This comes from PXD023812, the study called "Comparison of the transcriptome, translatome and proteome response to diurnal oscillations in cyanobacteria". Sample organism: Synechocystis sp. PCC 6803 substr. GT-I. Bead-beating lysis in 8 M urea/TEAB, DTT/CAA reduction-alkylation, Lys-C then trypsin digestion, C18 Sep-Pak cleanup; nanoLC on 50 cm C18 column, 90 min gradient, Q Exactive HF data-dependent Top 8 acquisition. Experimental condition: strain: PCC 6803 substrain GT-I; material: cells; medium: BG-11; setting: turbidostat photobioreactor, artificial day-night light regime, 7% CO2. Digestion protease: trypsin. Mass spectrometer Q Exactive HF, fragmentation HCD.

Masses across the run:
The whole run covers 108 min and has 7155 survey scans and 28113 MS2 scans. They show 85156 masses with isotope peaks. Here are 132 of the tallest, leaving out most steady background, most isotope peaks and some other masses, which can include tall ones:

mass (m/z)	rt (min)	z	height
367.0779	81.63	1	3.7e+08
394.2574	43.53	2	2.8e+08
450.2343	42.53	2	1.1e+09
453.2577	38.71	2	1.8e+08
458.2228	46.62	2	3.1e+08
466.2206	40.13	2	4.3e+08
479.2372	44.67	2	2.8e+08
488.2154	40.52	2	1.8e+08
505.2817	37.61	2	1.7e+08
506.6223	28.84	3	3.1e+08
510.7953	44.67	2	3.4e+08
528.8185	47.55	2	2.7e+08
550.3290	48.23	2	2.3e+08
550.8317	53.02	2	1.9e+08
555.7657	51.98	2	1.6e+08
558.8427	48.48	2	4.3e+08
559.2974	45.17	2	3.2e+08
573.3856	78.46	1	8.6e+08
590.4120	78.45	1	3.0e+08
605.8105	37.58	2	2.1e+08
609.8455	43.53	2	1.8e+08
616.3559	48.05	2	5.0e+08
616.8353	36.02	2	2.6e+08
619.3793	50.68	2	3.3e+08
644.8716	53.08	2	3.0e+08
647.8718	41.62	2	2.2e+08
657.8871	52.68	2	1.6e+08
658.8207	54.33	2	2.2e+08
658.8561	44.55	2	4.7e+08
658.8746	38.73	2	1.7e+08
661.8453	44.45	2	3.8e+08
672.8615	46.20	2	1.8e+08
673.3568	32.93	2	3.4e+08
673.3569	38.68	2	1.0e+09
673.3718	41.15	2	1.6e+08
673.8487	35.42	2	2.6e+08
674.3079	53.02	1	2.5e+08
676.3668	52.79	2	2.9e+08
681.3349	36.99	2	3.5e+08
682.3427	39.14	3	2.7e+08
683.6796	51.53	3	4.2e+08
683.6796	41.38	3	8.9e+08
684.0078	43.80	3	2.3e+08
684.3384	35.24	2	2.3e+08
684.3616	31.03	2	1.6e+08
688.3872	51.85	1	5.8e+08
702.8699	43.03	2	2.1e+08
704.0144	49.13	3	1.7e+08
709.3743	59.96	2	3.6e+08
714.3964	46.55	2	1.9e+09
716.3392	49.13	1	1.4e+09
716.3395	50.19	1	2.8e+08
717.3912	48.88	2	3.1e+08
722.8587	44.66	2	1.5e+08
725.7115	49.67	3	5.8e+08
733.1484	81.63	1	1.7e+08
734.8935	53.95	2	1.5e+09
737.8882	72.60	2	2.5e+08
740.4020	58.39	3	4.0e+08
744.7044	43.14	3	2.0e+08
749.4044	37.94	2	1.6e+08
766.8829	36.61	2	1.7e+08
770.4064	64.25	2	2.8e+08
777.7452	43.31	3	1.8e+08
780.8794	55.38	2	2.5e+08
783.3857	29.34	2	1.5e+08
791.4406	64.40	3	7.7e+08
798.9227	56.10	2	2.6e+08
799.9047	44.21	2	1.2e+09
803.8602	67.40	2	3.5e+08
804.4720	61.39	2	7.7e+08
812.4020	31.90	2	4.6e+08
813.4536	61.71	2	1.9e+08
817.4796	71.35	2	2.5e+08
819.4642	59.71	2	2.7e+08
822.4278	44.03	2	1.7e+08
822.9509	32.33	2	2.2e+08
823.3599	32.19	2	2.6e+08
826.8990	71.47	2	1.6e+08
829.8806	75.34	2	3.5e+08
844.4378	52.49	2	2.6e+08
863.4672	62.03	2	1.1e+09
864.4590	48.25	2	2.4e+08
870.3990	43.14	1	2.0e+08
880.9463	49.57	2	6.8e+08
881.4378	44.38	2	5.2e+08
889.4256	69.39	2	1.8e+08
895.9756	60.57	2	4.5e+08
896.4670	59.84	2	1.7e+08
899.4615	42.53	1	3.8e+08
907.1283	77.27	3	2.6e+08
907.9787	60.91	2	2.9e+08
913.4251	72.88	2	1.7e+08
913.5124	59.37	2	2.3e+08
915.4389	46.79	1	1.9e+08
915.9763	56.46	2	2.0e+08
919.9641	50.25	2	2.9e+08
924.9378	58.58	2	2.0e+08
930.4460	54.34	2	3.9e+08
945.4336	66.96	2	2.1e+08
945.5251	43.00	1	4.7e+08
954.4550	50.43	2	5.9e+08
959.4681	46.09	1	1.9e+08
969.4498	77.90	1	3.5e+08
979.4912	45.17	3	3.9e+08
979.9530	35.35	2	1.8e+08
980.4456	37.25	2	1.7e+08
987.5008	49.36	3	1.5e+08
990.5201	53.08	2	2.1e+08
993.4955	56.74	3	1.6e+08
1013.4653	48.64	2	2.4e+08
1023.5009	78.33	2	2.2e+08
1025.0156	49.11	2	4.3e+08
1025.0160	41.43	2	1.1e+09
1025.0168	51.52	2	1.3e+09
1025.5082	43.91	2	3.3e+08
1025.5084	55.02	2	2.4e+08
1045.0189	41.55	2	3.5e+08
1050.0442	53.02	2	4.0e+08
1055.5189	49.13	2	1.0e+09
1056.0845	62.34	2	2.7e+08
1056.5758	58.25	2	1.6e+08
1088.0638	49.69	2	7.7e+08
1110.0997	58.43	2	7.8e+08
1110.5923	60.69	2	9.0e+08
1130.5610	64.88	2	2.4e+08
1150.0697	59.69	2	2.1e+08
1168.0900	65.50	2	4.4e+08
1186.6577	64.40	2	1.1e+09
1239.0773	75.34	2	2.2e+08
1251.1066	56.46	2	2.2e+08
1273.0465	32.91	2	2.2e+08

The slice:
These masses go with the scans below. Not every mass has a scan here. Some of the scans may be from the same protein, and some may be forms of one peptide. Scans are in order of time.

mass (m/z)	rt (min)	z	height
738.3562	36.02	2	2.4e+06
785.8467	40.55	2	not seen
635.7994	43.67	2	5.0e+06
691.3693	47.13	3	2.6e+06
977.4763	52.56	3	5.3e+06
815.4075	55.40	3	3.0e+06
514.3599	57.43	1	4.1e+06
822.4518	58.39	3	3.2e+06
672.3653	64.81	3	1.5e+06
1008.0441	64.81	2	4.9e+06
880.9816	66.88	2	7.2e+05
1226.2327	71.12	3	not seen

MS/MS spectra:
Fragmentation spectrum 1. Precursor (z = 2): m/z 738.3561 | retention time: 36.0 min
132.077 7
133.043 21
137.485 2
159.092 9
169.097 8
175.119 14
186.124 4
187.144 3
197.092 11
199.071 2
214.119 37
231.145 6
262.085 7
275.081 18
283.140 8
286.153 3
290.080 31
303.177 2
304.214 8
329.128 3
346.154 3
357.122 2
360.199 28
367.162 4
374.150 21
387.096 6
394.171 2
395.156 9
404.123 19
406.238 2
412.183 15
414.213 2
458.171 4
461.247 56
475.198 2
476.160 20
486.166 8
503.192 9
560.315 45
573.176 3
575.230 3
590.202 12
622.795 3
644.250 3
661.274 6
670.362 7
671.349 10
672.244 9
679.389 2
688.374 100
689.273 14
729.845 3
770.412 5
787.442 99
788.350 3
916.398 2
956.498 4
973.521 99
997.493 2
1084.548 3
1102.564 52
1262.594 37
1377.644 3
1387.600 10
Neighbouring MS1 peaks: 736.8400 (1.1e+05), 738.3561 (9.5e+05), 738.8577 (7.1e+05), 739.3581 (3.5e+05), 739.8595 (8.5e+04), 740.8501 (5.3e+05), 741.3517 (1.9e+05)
First choice: VNC[Carbamidomethyl]EWVQVTGQR
Match confidence: confident
Fragment matches:
y6: 688.374
y7: 787.442
y8: 973.521
y4: 461.247
y9: 1102.564
y5: 560.315
b2: 214.119
y10: 1262.594
int C[Carbamidomethyl]E: 290.080
y3: 360.199
immonium C(cam): 133.043
b3: 374.150
int C[Carbamidomethyl]EW: 476.160
int NC[Carbamidomethyl]E: 404.123
int NC[Carbamidomethyl]: 275.081
y1: 175.119
b5: 689.273
int NC[Carbamidomethyl]EW: 590.202
b2-NH3: 197.092
y6-NH3: 671.349
immonium W: 159.092
b4: 503.192
b5-NH3: 672.244
b4-NH3: 486.166
int C[Carbamidomethyl]E-CO: 262.085
y6-H2O: 670.362
a5: 661.274
y7-NH3: 770.412
y8-NH3: 956.498
a2: 186.124
precursor-NH3²⁺: 729.845
y9-H2O: 1084.548
int C[Carbamidomethyl]EWV: 575.230
y2-NH3: 286.153
y10-H2O²⁺: 622.795
a3: 346.154
y2: 303.177
b7: 916.398
b3-NH3: 357.122
int WVQ: 414.213
a4: 475.198

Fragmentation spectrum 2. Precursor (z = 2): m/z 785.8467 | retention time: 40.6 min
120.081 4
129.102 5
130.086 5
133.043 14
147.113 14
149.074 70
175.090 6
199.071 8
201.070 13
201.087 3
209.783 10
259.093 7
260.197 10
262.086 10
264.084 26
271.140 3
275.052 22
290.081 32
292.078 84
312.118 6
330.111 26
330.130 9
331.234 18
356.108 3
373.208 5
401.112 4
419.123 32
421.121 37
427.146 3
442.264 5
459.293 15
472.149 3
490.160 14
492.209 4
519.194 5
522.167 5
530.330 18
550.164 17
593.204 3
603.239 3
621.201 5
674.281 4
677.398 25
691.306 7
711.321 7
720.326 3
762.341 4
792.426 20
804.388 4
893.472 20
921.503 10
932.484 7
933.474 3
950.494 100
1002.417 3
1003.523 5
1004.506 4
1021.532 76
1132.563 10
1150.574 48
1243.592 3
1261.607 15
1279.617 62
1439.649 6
First choice: MC[Carbamidomethyl]EEAGTDFAQALK
Match confidence: confident
Fragment matches:
y9: 950.494
b2: 292.078
y10: 1021.532
y12: 1279.617
y11: 1150.574
b3: 421.121
int C[Carbamidomethyl]E: 290.081
int C[Carbamidomethyl]EE: 419.123
a2: 264.084
y6: 677.398
y8: 893.472
y7: 792.426
y3: 331.234
y5: 530.330
b4: 550.164
y4: 459.293
y12-H2O: 1261.607
int C[Carbamidomethyl]EEA: 490.160
immonium C(cam): 133.043
y1: 147.113
int C[Carbamidomethyl]E-CO: 262.086
y11-H2O: 1132.563
y2: 260.197
int EEA: 330.130
int EE: 259.093
y13-H2O²⁺: 711.321
y9-H2O: 932.484
int EEA-H2O: 312.118
y13: 1439.649
y10-H2O: 1003.523
b5: 621.201
y1-H2O: 129.102
y4-NH3: 442.264
y1-NH3: 130.086
a4: 522.167
int C[Carbamidomethyl]EE-H2O: 401.112
immonium F: 120.081
y10-NH3: 1004.506
y13²⁺: 720.326
a5: 593.204
int EA: 201.087
int AQA: 271.140
y9-NH3: 933.474

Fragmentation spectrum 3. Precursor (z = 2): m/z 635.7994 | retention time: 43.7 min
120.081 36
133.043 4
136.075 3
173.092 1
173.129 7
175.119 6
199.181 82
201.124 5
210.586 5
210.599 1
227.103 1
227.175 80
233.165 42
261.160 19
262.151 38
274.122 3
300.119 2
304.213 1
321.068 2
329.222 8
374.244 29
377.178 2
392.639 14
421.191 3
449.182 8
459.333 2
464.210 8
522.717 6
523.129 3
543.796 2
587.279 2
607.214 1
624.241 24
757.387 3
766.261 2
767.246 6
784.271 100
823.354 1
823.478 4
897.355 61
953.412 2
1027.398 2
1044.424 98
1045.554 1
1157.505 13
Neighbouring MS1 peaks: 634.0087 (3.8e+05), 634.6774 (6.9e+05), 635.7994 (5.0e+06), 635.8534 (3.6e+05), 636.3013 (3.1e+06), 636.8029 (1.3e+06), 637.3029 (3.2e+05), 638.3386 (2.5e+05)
First choice: ILFIC[Carbamidomethyl]C[Carbamidomethyl]SDSR
Match confidence: confident
Fragment matches:
y6: 784.271
y8: 1044.424
a2: 199.181
b2: 227.175
y7: 897.355
int LF-CO: 233.165
y2: 262.151
immonium F: 120.081
b3: 374.244
y5: 624.241
int LF: 261.160
y6²⁺: 392.639
y9: 1157.505
y4: 464.210
y7²⁺: 449.182
y8²⁺: 522.717
y1: 175.119
y6-NH3: 767.246
immonium C(cam): 133.043
int C[Carbamidomethyl]C[Carbamidomethyl]SD: 523.129
int IC[Carbamidomethyl]: 274.122
int FIC[Carbamidomethyl]: 421.191
y6-H2O: 766.261
int C[Carbamidomethyl]C[Carbamidomethyl]: 321.068
y8-NH3: 1027.398
y3: 377.178
y5-NH3: 607.214

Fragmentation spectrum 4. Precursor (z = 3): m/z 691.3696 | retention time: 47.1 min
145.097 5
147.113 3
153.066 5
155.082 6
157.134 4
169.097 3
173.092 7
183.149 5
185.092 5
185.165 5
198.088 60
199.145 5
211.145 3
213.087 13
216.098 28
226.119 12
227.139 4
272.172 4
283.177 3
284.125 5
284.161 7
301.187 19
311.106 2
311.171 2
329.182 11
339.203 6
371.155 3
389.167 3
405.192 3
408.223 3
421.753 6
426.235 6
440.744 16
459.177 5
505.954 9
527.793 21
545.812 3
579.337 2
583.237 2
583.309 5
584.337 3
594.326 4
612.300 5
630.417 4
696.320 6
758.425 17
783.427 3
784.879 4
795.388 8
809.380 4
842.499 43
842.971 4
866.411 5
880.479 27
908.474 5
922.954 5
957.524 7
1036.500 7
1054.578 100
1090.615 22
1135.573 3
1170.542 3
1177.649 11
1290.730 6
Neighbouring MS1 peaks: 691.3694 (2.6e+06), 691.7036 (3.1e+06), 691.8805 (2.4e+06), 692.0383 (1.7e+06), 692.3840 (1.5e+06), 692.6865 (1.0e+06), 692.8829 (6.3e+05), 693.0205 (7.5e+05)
First choice: ATESPAPQLSPLPGFGHLPR
Match confidence: confident
Fragment matches:
y8: 880.479
y10: 1090.615
y14²⁺: 758.425
y8²⁺: 440.744
y11: 1177.649
b2: 173.092
b2-H2O: 155.082
y12: 1290.730
int PQL: 339.203
b3-H2O: 284.125
a2: 145.097
y2: 272.172
int PAPQLS: 594.326
b4-H2O: 371.155
y7: 783.427
b4: 389.167
y10²⁺: 545.812
y5: 579.337
Probable second peptide in the scan: GSALPDPDSALVLK/2 at m/z 691.88, with y1 147.113, b3 216.098, b4 329.182, b5 426.235, y6 630.417, y8 842.499, y9 957.524, y10 1054.578

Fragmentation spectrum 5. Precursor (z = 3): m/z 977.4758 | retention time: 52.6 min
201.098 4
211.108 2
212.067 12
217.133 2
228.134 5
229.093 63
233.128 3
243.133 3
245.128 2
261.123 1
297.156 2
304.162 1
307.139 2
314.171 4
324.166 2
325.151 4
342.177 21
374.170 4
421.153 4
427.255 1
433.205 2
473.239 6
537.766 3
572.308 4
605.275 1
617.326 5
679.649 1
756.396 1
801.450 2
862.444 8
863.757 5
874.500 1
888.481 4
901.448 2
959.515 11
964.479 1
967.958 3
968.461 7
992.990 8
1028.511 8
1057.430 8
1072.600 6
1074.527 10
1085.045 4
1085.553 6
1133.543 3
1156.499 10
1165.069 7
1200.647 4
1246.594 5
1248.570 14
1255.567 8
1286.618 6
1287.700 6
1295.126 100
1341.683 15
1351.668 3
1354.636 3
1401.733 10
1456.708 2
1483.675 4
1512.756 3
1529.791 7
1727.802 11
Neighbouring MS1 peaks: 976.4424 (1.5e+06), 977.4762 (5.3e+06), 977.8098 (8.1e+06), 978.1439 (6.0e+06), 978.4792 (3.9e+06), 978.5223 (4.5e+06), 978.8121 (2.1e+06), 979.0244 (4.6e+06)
First choice: NNIPYC[Carbamidomethyl]LAGSIRDDGPLPDTEMNLVR
Match confidence: probable
Fragment matches:
y23²⁺: 1295.126
b2: 229.093
b3: 342.177
y12: 1341.683
b2-NH3: 212.067
y9: 1074.527
y19²⁺: 1028.511
y18²⁺: 992.990
y7: 862.444
y21²⁺: 1165.069
y23-NH3²⁺: 1286.618
y20²⁺+i: 1085.553
y23³⁺: 863.757
y22²⁺: 1246.594
b3-NH3: 325.151
int PYC[Carbamidomethyl]: 421.153
y20²⁺: 1085.045
a2: 201.098
int PY-CO: 233.128
y24²⁺: 1351.668
y9²⁺: 537.766
y24³⁺: 901.448
b3-H2O: 324.166
y13: 1456.708
int PYC[Carbamidomethyl]LA: 605.275
int PY: 261.123
y17²⁺: 964.479
Probable second peptide in the scan: VQPFEVVVSDDSDDLYK/2 at m/z 977.97, with b2 228.134, y9 1057.430, y10 1156.499, y11 1255.567, y12 1354.636, y13 1483.675, y15 1727.802

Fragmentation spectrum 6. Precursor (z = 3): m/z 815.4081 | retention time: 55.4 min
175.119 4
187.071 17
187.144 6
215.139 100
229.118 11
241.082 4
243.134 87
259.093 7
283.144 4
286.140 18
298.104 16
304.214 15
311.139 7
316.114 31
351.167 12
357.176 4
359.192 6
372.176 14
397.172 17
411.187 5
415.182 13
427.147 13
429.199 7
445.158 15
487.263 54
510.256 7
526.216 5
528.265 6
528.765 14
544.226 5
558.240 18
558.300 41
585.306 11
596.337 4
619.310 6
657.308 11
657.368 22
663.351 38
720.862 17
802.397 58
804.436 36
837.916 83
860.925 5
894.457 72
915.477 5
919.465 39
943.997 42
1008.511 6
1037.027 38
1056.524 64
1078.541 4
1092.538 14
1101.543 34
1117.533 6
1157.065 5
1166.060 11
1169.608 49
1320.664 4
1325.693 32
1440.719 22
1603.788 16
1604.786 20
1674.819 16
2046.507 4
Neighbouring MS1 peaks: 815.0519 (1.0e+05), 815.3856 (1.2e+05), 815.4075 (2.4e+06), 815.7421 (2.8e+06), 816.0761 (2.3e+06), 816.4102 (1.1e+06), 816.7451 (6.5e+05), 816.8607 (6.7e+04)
First choice: IEEGEVLAYDGVLHDFVAPQSR
Match confidence: confident
Fragment matches:
a2: 215.139
b2: 243.134
y15²⁺: 837.916
y16²⁺: 894.457
y9: 1056.524
y14²⁺: 802.397
y4: 487.263
y10: 1169.608
y17²⁺: 943.997
y5: 558.300
y8: 919.465
y12²⁺: 663.351
y19²⁺: 1037.027
y7: 804.436
y20²⁺: 1101.543
y12: 1325.693
int EEG: 316.114
y13: 1440.719
y6: 657.368
y14+i: 1604.786
int GEV: 286.140
b5: 558.240
y13²⁺: 720.862
int EG: 187.071
y14: 1603.788
y15: 1674.819
int EEG-H2O: 298.104
int EEGE: 445.158
y20-H2O²⁺: 1092.538
y9²⁺: 528.765
b3: 372.176
int EGEV: 415.182
y10²⁺: 585.306
b6: 657.308
int EV: 229.118
y21²⁺: 1166.060
b4: 429.199
int EE: 259.093
y18²⁺: 1008.511
y21-H2O²⁺: 1157.065
b4-H2O: 411.187
y1: 175.119
int EE-H2O: 241.082

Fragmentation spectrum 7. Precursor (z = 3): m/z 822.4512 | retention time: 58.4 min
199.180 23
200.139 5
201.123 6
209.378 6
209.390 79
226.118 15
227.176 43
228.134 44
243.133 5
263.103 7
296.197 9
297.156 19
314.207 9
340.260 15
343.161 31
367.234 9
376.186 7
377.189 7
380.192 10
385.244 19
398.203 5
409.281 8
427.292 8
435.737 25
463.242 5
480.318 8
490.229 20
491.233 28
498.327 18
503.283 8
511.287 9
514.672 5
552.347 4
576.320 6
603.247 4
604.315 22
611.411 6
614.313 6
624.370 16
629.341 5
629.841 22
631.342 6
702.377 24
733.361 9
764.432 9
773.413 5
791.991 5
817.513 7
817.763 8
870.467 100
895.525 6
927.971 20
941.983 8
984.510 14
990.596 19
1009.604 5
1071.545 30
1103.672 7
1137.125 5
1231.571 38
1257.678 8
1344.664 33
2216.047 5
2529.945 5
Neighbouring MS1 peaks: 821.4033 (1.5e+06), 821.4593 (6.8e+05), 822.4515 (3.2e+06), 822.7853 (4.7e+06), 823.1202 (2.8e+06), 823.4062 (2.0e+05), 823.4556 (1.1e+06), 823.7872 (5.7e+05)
First choice: LLLSLAPQATIIC[Carbamidomethyl]SNPAAQNLEK
Match confidence: probable
Other possibilities: LLLSALPQATIIC[Carbamidomethyl]SNPAAQNLEK (unlikely)
The peaks leave doubt about the order of one residue pair.
Fragment matches for the leading candidate:
y8: 870.467
int NL: 228.134
b2: 227.176
y11: 1231.571
y12: 1344.664
y10: 1071.545
y8²⁺: 435.737
y6: 702.377
a2: 199.180
y17²⁺: 927.971
b10-H2O: 990.596
int APQ: 297.156
int LSLA: 385.244
int PQATII: 624.370
int PQ: 226.118
b3: 340.260
y9: 984.510
int LLS-H2O: 296.197
int PQATI: 511.287
int LLS: 314.207
y4: 503.283
b4: 427.292
b4-H2O: 409.281
b11-H2O: 1103.672
b6: 611.411
y5: 631.342
int LS: 201.123
y5-NH3: 614.313
int LE: 243.133
y7: 773.413
int PQAT: 398.203
int NL-CO: 200.139

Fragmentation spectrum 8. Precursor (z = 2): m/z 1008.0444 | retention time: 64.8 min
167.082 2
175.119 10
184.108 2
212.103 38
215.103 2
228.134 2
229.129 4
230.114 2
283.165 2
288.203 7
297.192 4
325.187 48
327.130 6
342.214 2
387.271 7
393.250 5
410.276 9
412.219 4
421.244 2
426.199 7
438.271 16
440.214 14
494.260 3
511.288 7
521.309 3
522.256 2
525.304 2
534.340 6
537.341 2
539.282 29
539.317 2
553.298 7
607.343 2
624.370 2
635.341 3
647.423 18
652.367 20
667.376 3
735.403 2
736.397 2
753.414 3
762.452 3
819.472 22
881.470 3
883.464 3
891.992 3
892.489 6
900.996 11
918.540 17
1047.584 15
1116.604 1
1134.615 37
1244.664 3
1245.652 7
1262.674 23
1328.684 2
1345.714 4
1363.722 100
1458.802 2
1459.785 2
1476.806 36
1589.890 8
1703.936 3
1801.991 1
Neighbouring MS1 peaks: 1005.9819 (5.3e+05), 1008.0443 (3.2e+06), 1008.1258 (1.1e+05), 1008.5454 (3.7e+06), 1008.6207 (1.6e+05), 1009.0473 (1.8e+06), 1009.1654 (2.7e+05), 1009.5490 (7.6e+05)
First choice: VDPNLITQSEVGDLFVIR
Match confidence: confident
Fragment matches:
y12: 1363.722
int PNL: 325.187
int PN: 212.103
y10: 1134.615
y13: 1476.806
b5: 539.282
y11: 1262.674
y7: 819.472
b6: 652.367
y5: 647.423
y8: 918.540
int PNLI: 438.271
y9: 1047.584
int DPNL: 440.214
y16²⁺: 900.996
y1: 175.119
y14: 1589.890
b4: 426.199
y11-NH3: 1245.652
y2: 288.203
a5: 511.288
y3: 387.271
int DPN: 327.130
y4: 534.340
y16-NH3²⁺: 892.489
y12-H2O: 1345.714
b7: 753.414
y6: 762.452
y11-H2O: 1244.664
int PNLITQ: 667.376
y16-H2O²⁺: 891.992
b8: 881.470
b6-NH3: 635.341
y15: 1703.936
int PN-CO: 184.108
int NL: 228.134
int PNLIT: 539.317
y13-NH3: 1459.785
y13-H2O: 1458.802
int TQ: 230.114
b2: 215.103
b5-NH3: 522.256
b7-H2O: 735.403
a6: 624.370
y10-H2O: 1116.604

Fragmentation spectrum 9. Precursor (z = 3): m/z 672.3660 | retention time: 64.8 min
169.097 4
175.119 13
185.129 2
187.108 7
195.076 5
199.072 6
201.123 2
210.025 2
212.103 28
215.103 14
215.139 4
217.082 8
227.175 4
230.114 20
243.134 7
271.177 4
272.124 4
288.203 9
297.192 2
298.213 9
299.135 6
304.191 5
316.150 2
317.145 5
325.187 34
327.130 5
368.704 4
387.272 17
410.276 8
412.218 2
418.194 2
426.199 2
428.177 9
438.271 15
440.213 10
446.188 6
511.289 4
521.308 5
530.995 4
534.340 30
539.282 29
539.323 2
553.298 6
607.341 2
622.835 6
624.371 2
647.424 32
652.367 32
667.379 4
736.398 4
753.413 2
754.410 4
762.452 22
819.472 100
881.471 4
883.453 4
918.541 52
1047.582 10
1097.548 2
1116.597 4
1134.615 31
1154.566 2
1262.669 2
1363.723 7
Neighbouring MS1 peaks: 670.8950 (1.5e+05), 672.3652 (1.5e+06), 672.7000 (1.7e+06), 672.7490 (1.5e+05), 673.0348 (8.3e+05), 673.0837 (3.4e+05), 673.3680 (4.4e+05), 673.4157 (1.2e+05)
Same neutral mass as scan 8, at another charge and at about the same time. The peaks in common include scan 8's y5, y6, y7, y8, y9, y10, y11 and y12.
First choice: VDPNLITQSEVGDLFVIR
Match confidence: confident
Fragment matches:
y7: 819.472
y8: 918.541
int PNL: 325.187
y5: 647.424
b6: 652.367
y10: 1134.615
y4: 534.340
b5: 539.282
int PN: 212.103
y6: 762.452
int TQ: 230.114
y3: 387.272
int PNLI: 438.271
b2: 215.103
y1: 175.119
int DPNL: 440.213
y9: 1047.582
y2: 288.203
int SE: 217.082
y12: 1363.723
a2: 187.108
y11-H2O²⁺: 622.835
int TQS-H2O: 299.135
int TQSE: 446.188
int SE-H2O: 199.072
int DPN: 327.130
int TQS: 317.145
int PNLITQ: 667.379
int LI: 227.175
int VGD: 272.124
int IT: 215.139
b8: 881.471
y10-H2O: 1116.597
y2-NH3: 271.177
a5: 511.289
b7: 753.413
a6: 624.371
y11: 1262.669
b4: 426.199
b10: 1097.548
int SEV: 316.150

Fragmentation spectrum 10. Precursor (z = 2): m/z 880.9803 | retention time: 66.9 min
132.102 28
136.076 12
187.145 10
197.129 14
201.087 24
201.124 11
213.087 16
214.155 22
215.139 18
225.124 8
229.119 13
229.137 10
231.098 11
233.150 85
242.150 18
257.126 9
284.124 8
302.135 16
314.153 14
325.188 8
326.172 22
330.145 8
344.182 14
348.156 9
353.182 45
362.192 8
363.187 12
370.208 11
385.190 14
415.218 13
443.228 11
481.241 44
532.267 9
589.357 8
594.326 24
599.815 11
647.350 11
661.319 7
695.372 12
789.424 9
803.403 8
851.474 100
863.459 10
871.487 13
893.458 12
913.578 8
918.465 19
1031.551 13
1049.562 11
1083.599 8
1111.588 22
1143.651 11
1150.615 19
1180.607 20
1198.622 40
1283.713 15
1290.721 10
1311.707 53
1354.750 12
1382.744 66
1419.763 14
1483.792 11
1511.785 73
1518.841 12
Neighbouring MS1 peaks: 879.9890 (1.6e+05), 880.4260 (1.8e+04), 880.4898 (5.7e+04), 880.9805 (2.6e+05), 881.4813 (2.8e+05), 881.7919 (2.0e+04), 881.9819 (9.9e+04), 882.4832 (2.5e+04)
First choice: QLQQLTRPYSLAETL
Match confidence: confident
Fragment matches:
b7-NH3: 851.474
y2: 233.150
b13-NH3: 1511.785
b12-NH3: 1382.744
b11-NH3: 1311.707
b3-NH3: 353.182
b4-NH3: 481.241
b10-NH3: 1198.622
y1: 132.102
b5-NH3: 594.326
int AE: 201.087
a2: 214.155
b9-NH3: 1111.588
y10: 1150.615
y2-H2O: 215.139
b2: 242.150
int AET: 302.135
int ET-H2O: 213.087
y3-H2O: 344.182
y9-H2O: 1031.551
y4-H2O: 415.218
immonium Y: 136.076
b6-NH3: 695.372
y8: 893.458
b10-NH3²⁺: 599.815
int ET: 231.098
int SL: 201.124
y9: 1049.562
b3: 370.208
int PYS: 348.156
int QQ: 257.126
int PYS-H2O: 330.145
b2-NH3: 225.124
int AET-H2O: 284.124
y3: 362.192
int PYSLAE: 661.319

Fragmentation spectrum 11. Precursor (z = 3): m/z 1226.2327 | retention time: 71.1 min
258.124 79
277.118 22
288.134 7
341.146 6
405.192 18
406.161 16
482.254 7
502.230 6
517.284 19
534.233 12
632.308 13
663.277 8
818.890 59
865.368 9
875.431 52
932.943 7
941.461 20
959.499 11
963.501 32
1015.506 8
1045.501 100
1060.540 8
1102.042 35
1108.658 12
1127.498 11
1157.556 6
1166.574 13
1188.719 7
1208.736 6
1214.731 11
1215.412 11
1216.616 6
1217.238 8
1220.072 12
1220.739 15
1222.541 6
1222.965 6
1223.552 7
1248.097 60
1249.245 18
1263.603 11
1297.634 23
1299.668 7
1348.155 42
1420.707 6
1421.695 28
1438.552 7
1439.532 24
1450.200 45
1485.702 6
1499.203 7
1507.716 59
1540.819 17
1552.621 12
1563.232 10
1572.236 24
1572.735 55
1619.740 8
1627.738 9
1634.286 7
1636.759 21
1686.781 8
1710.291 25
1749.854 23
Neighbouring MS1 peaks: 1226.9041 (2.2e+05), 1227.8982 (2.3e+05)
First choice: AWFEEN[Deamidated]GFTVYELPQDLPFEGAGDALFDREGR
Match confidence: confident
Fragment matches:
y19²⁺: 1045.501
b2: 258.124
y22²⁺: 1248.097
y15²⁺: 818.890
y27²⁺: 1507.716
y28²⁺+i: 1572.735
y16²⁺: 875.431
y26²⁺: 1450.200
y24²⁺: 1348.155
y20²⁺: 1102.042
y8: 963.501
y25²⁺: 1421.695
y30²⁺: 1710.291
y28²⁺: 1572.236
y23²⁺: 1297.634
y16: 1749.854
int FE: 277.118
y15: 1636.759
y4: 517.284
b3: 405.192
int FEE: 406.161
y21²⁺: 1166.574
y5: 632.308
b4: 534.233
y12: 1263.603
y28-H2O²⁺: 1563.232
y29-H2O²⁺: 1627.738
b5: 663.277
y15-NH3: 1619.740
y27-NH3²⁺: 1499.203
y8²⁺: 482.254
y17²⁺: 932.943
int PQD: 341.146
int PFEGA: 502.230
y21-H2O²⁺: 1157.556

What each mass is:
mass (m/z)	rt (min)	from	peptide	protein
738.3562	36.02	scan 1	VNC[Carbamidomethyl]EWVQVTGQR	argZ
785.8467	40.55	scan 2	MC[Carbamidomethyl]EEAGTDFAQALK	dfa3
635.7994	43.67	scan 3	ILFIC[Carbamidomethyl]C[Carbamidomethyl]SDSR	ccaA
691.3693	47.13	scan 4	ATESPAPQLSPLPGFGHLPR	ccaA
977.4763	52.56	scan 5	NNIPYC[Carbamidomethyl]LAGSIRDDGPLPDTEMNLVR	argZ
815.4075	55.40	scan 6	IEEGEVLAYDGVLHDFVAPQSR	ccaA
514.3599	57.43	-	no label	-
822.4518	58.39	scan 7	LLLSLAPQATIIC[Carbamidomethyl]SNPAAQNLEK	dfa3
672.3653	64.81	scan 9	VDPNLITQSEVGDLFVIR	ccaA
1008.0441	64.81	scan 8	VDPNLITQSEVGDLFVIR	ccaA
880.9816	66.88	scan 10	QLQQLTRPYSLAETL	argZ
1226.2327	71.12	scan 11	AWFEEN[Deamidated]GFTVYELPQDLPFEGAGDALFDREGR	argZ

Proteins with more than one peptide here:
- Scans 1, 5, 10 and 11: 4 peptides of Bifunctional arginine dihydrolase/ornithine cyclodeaminase ArgZ (argZ, P74535). These scans cover residues 99-130, 392-403, 591-616 and 691-705 of its 705 residues.
- Scans 2 and 7: 2 peptides of Putative diflavin flavoprotein A 3 (dfa3, P74373). These scans cover residues 119-141 and 412-425 of its 597 residues.
- Scans 3, 4, 6, 8 and 9: 4 peptides of Carbonic anhydrase (ccaA, Q54735). These scans cover residues 34-61, 186-207 and 244-263 of its 274 residues.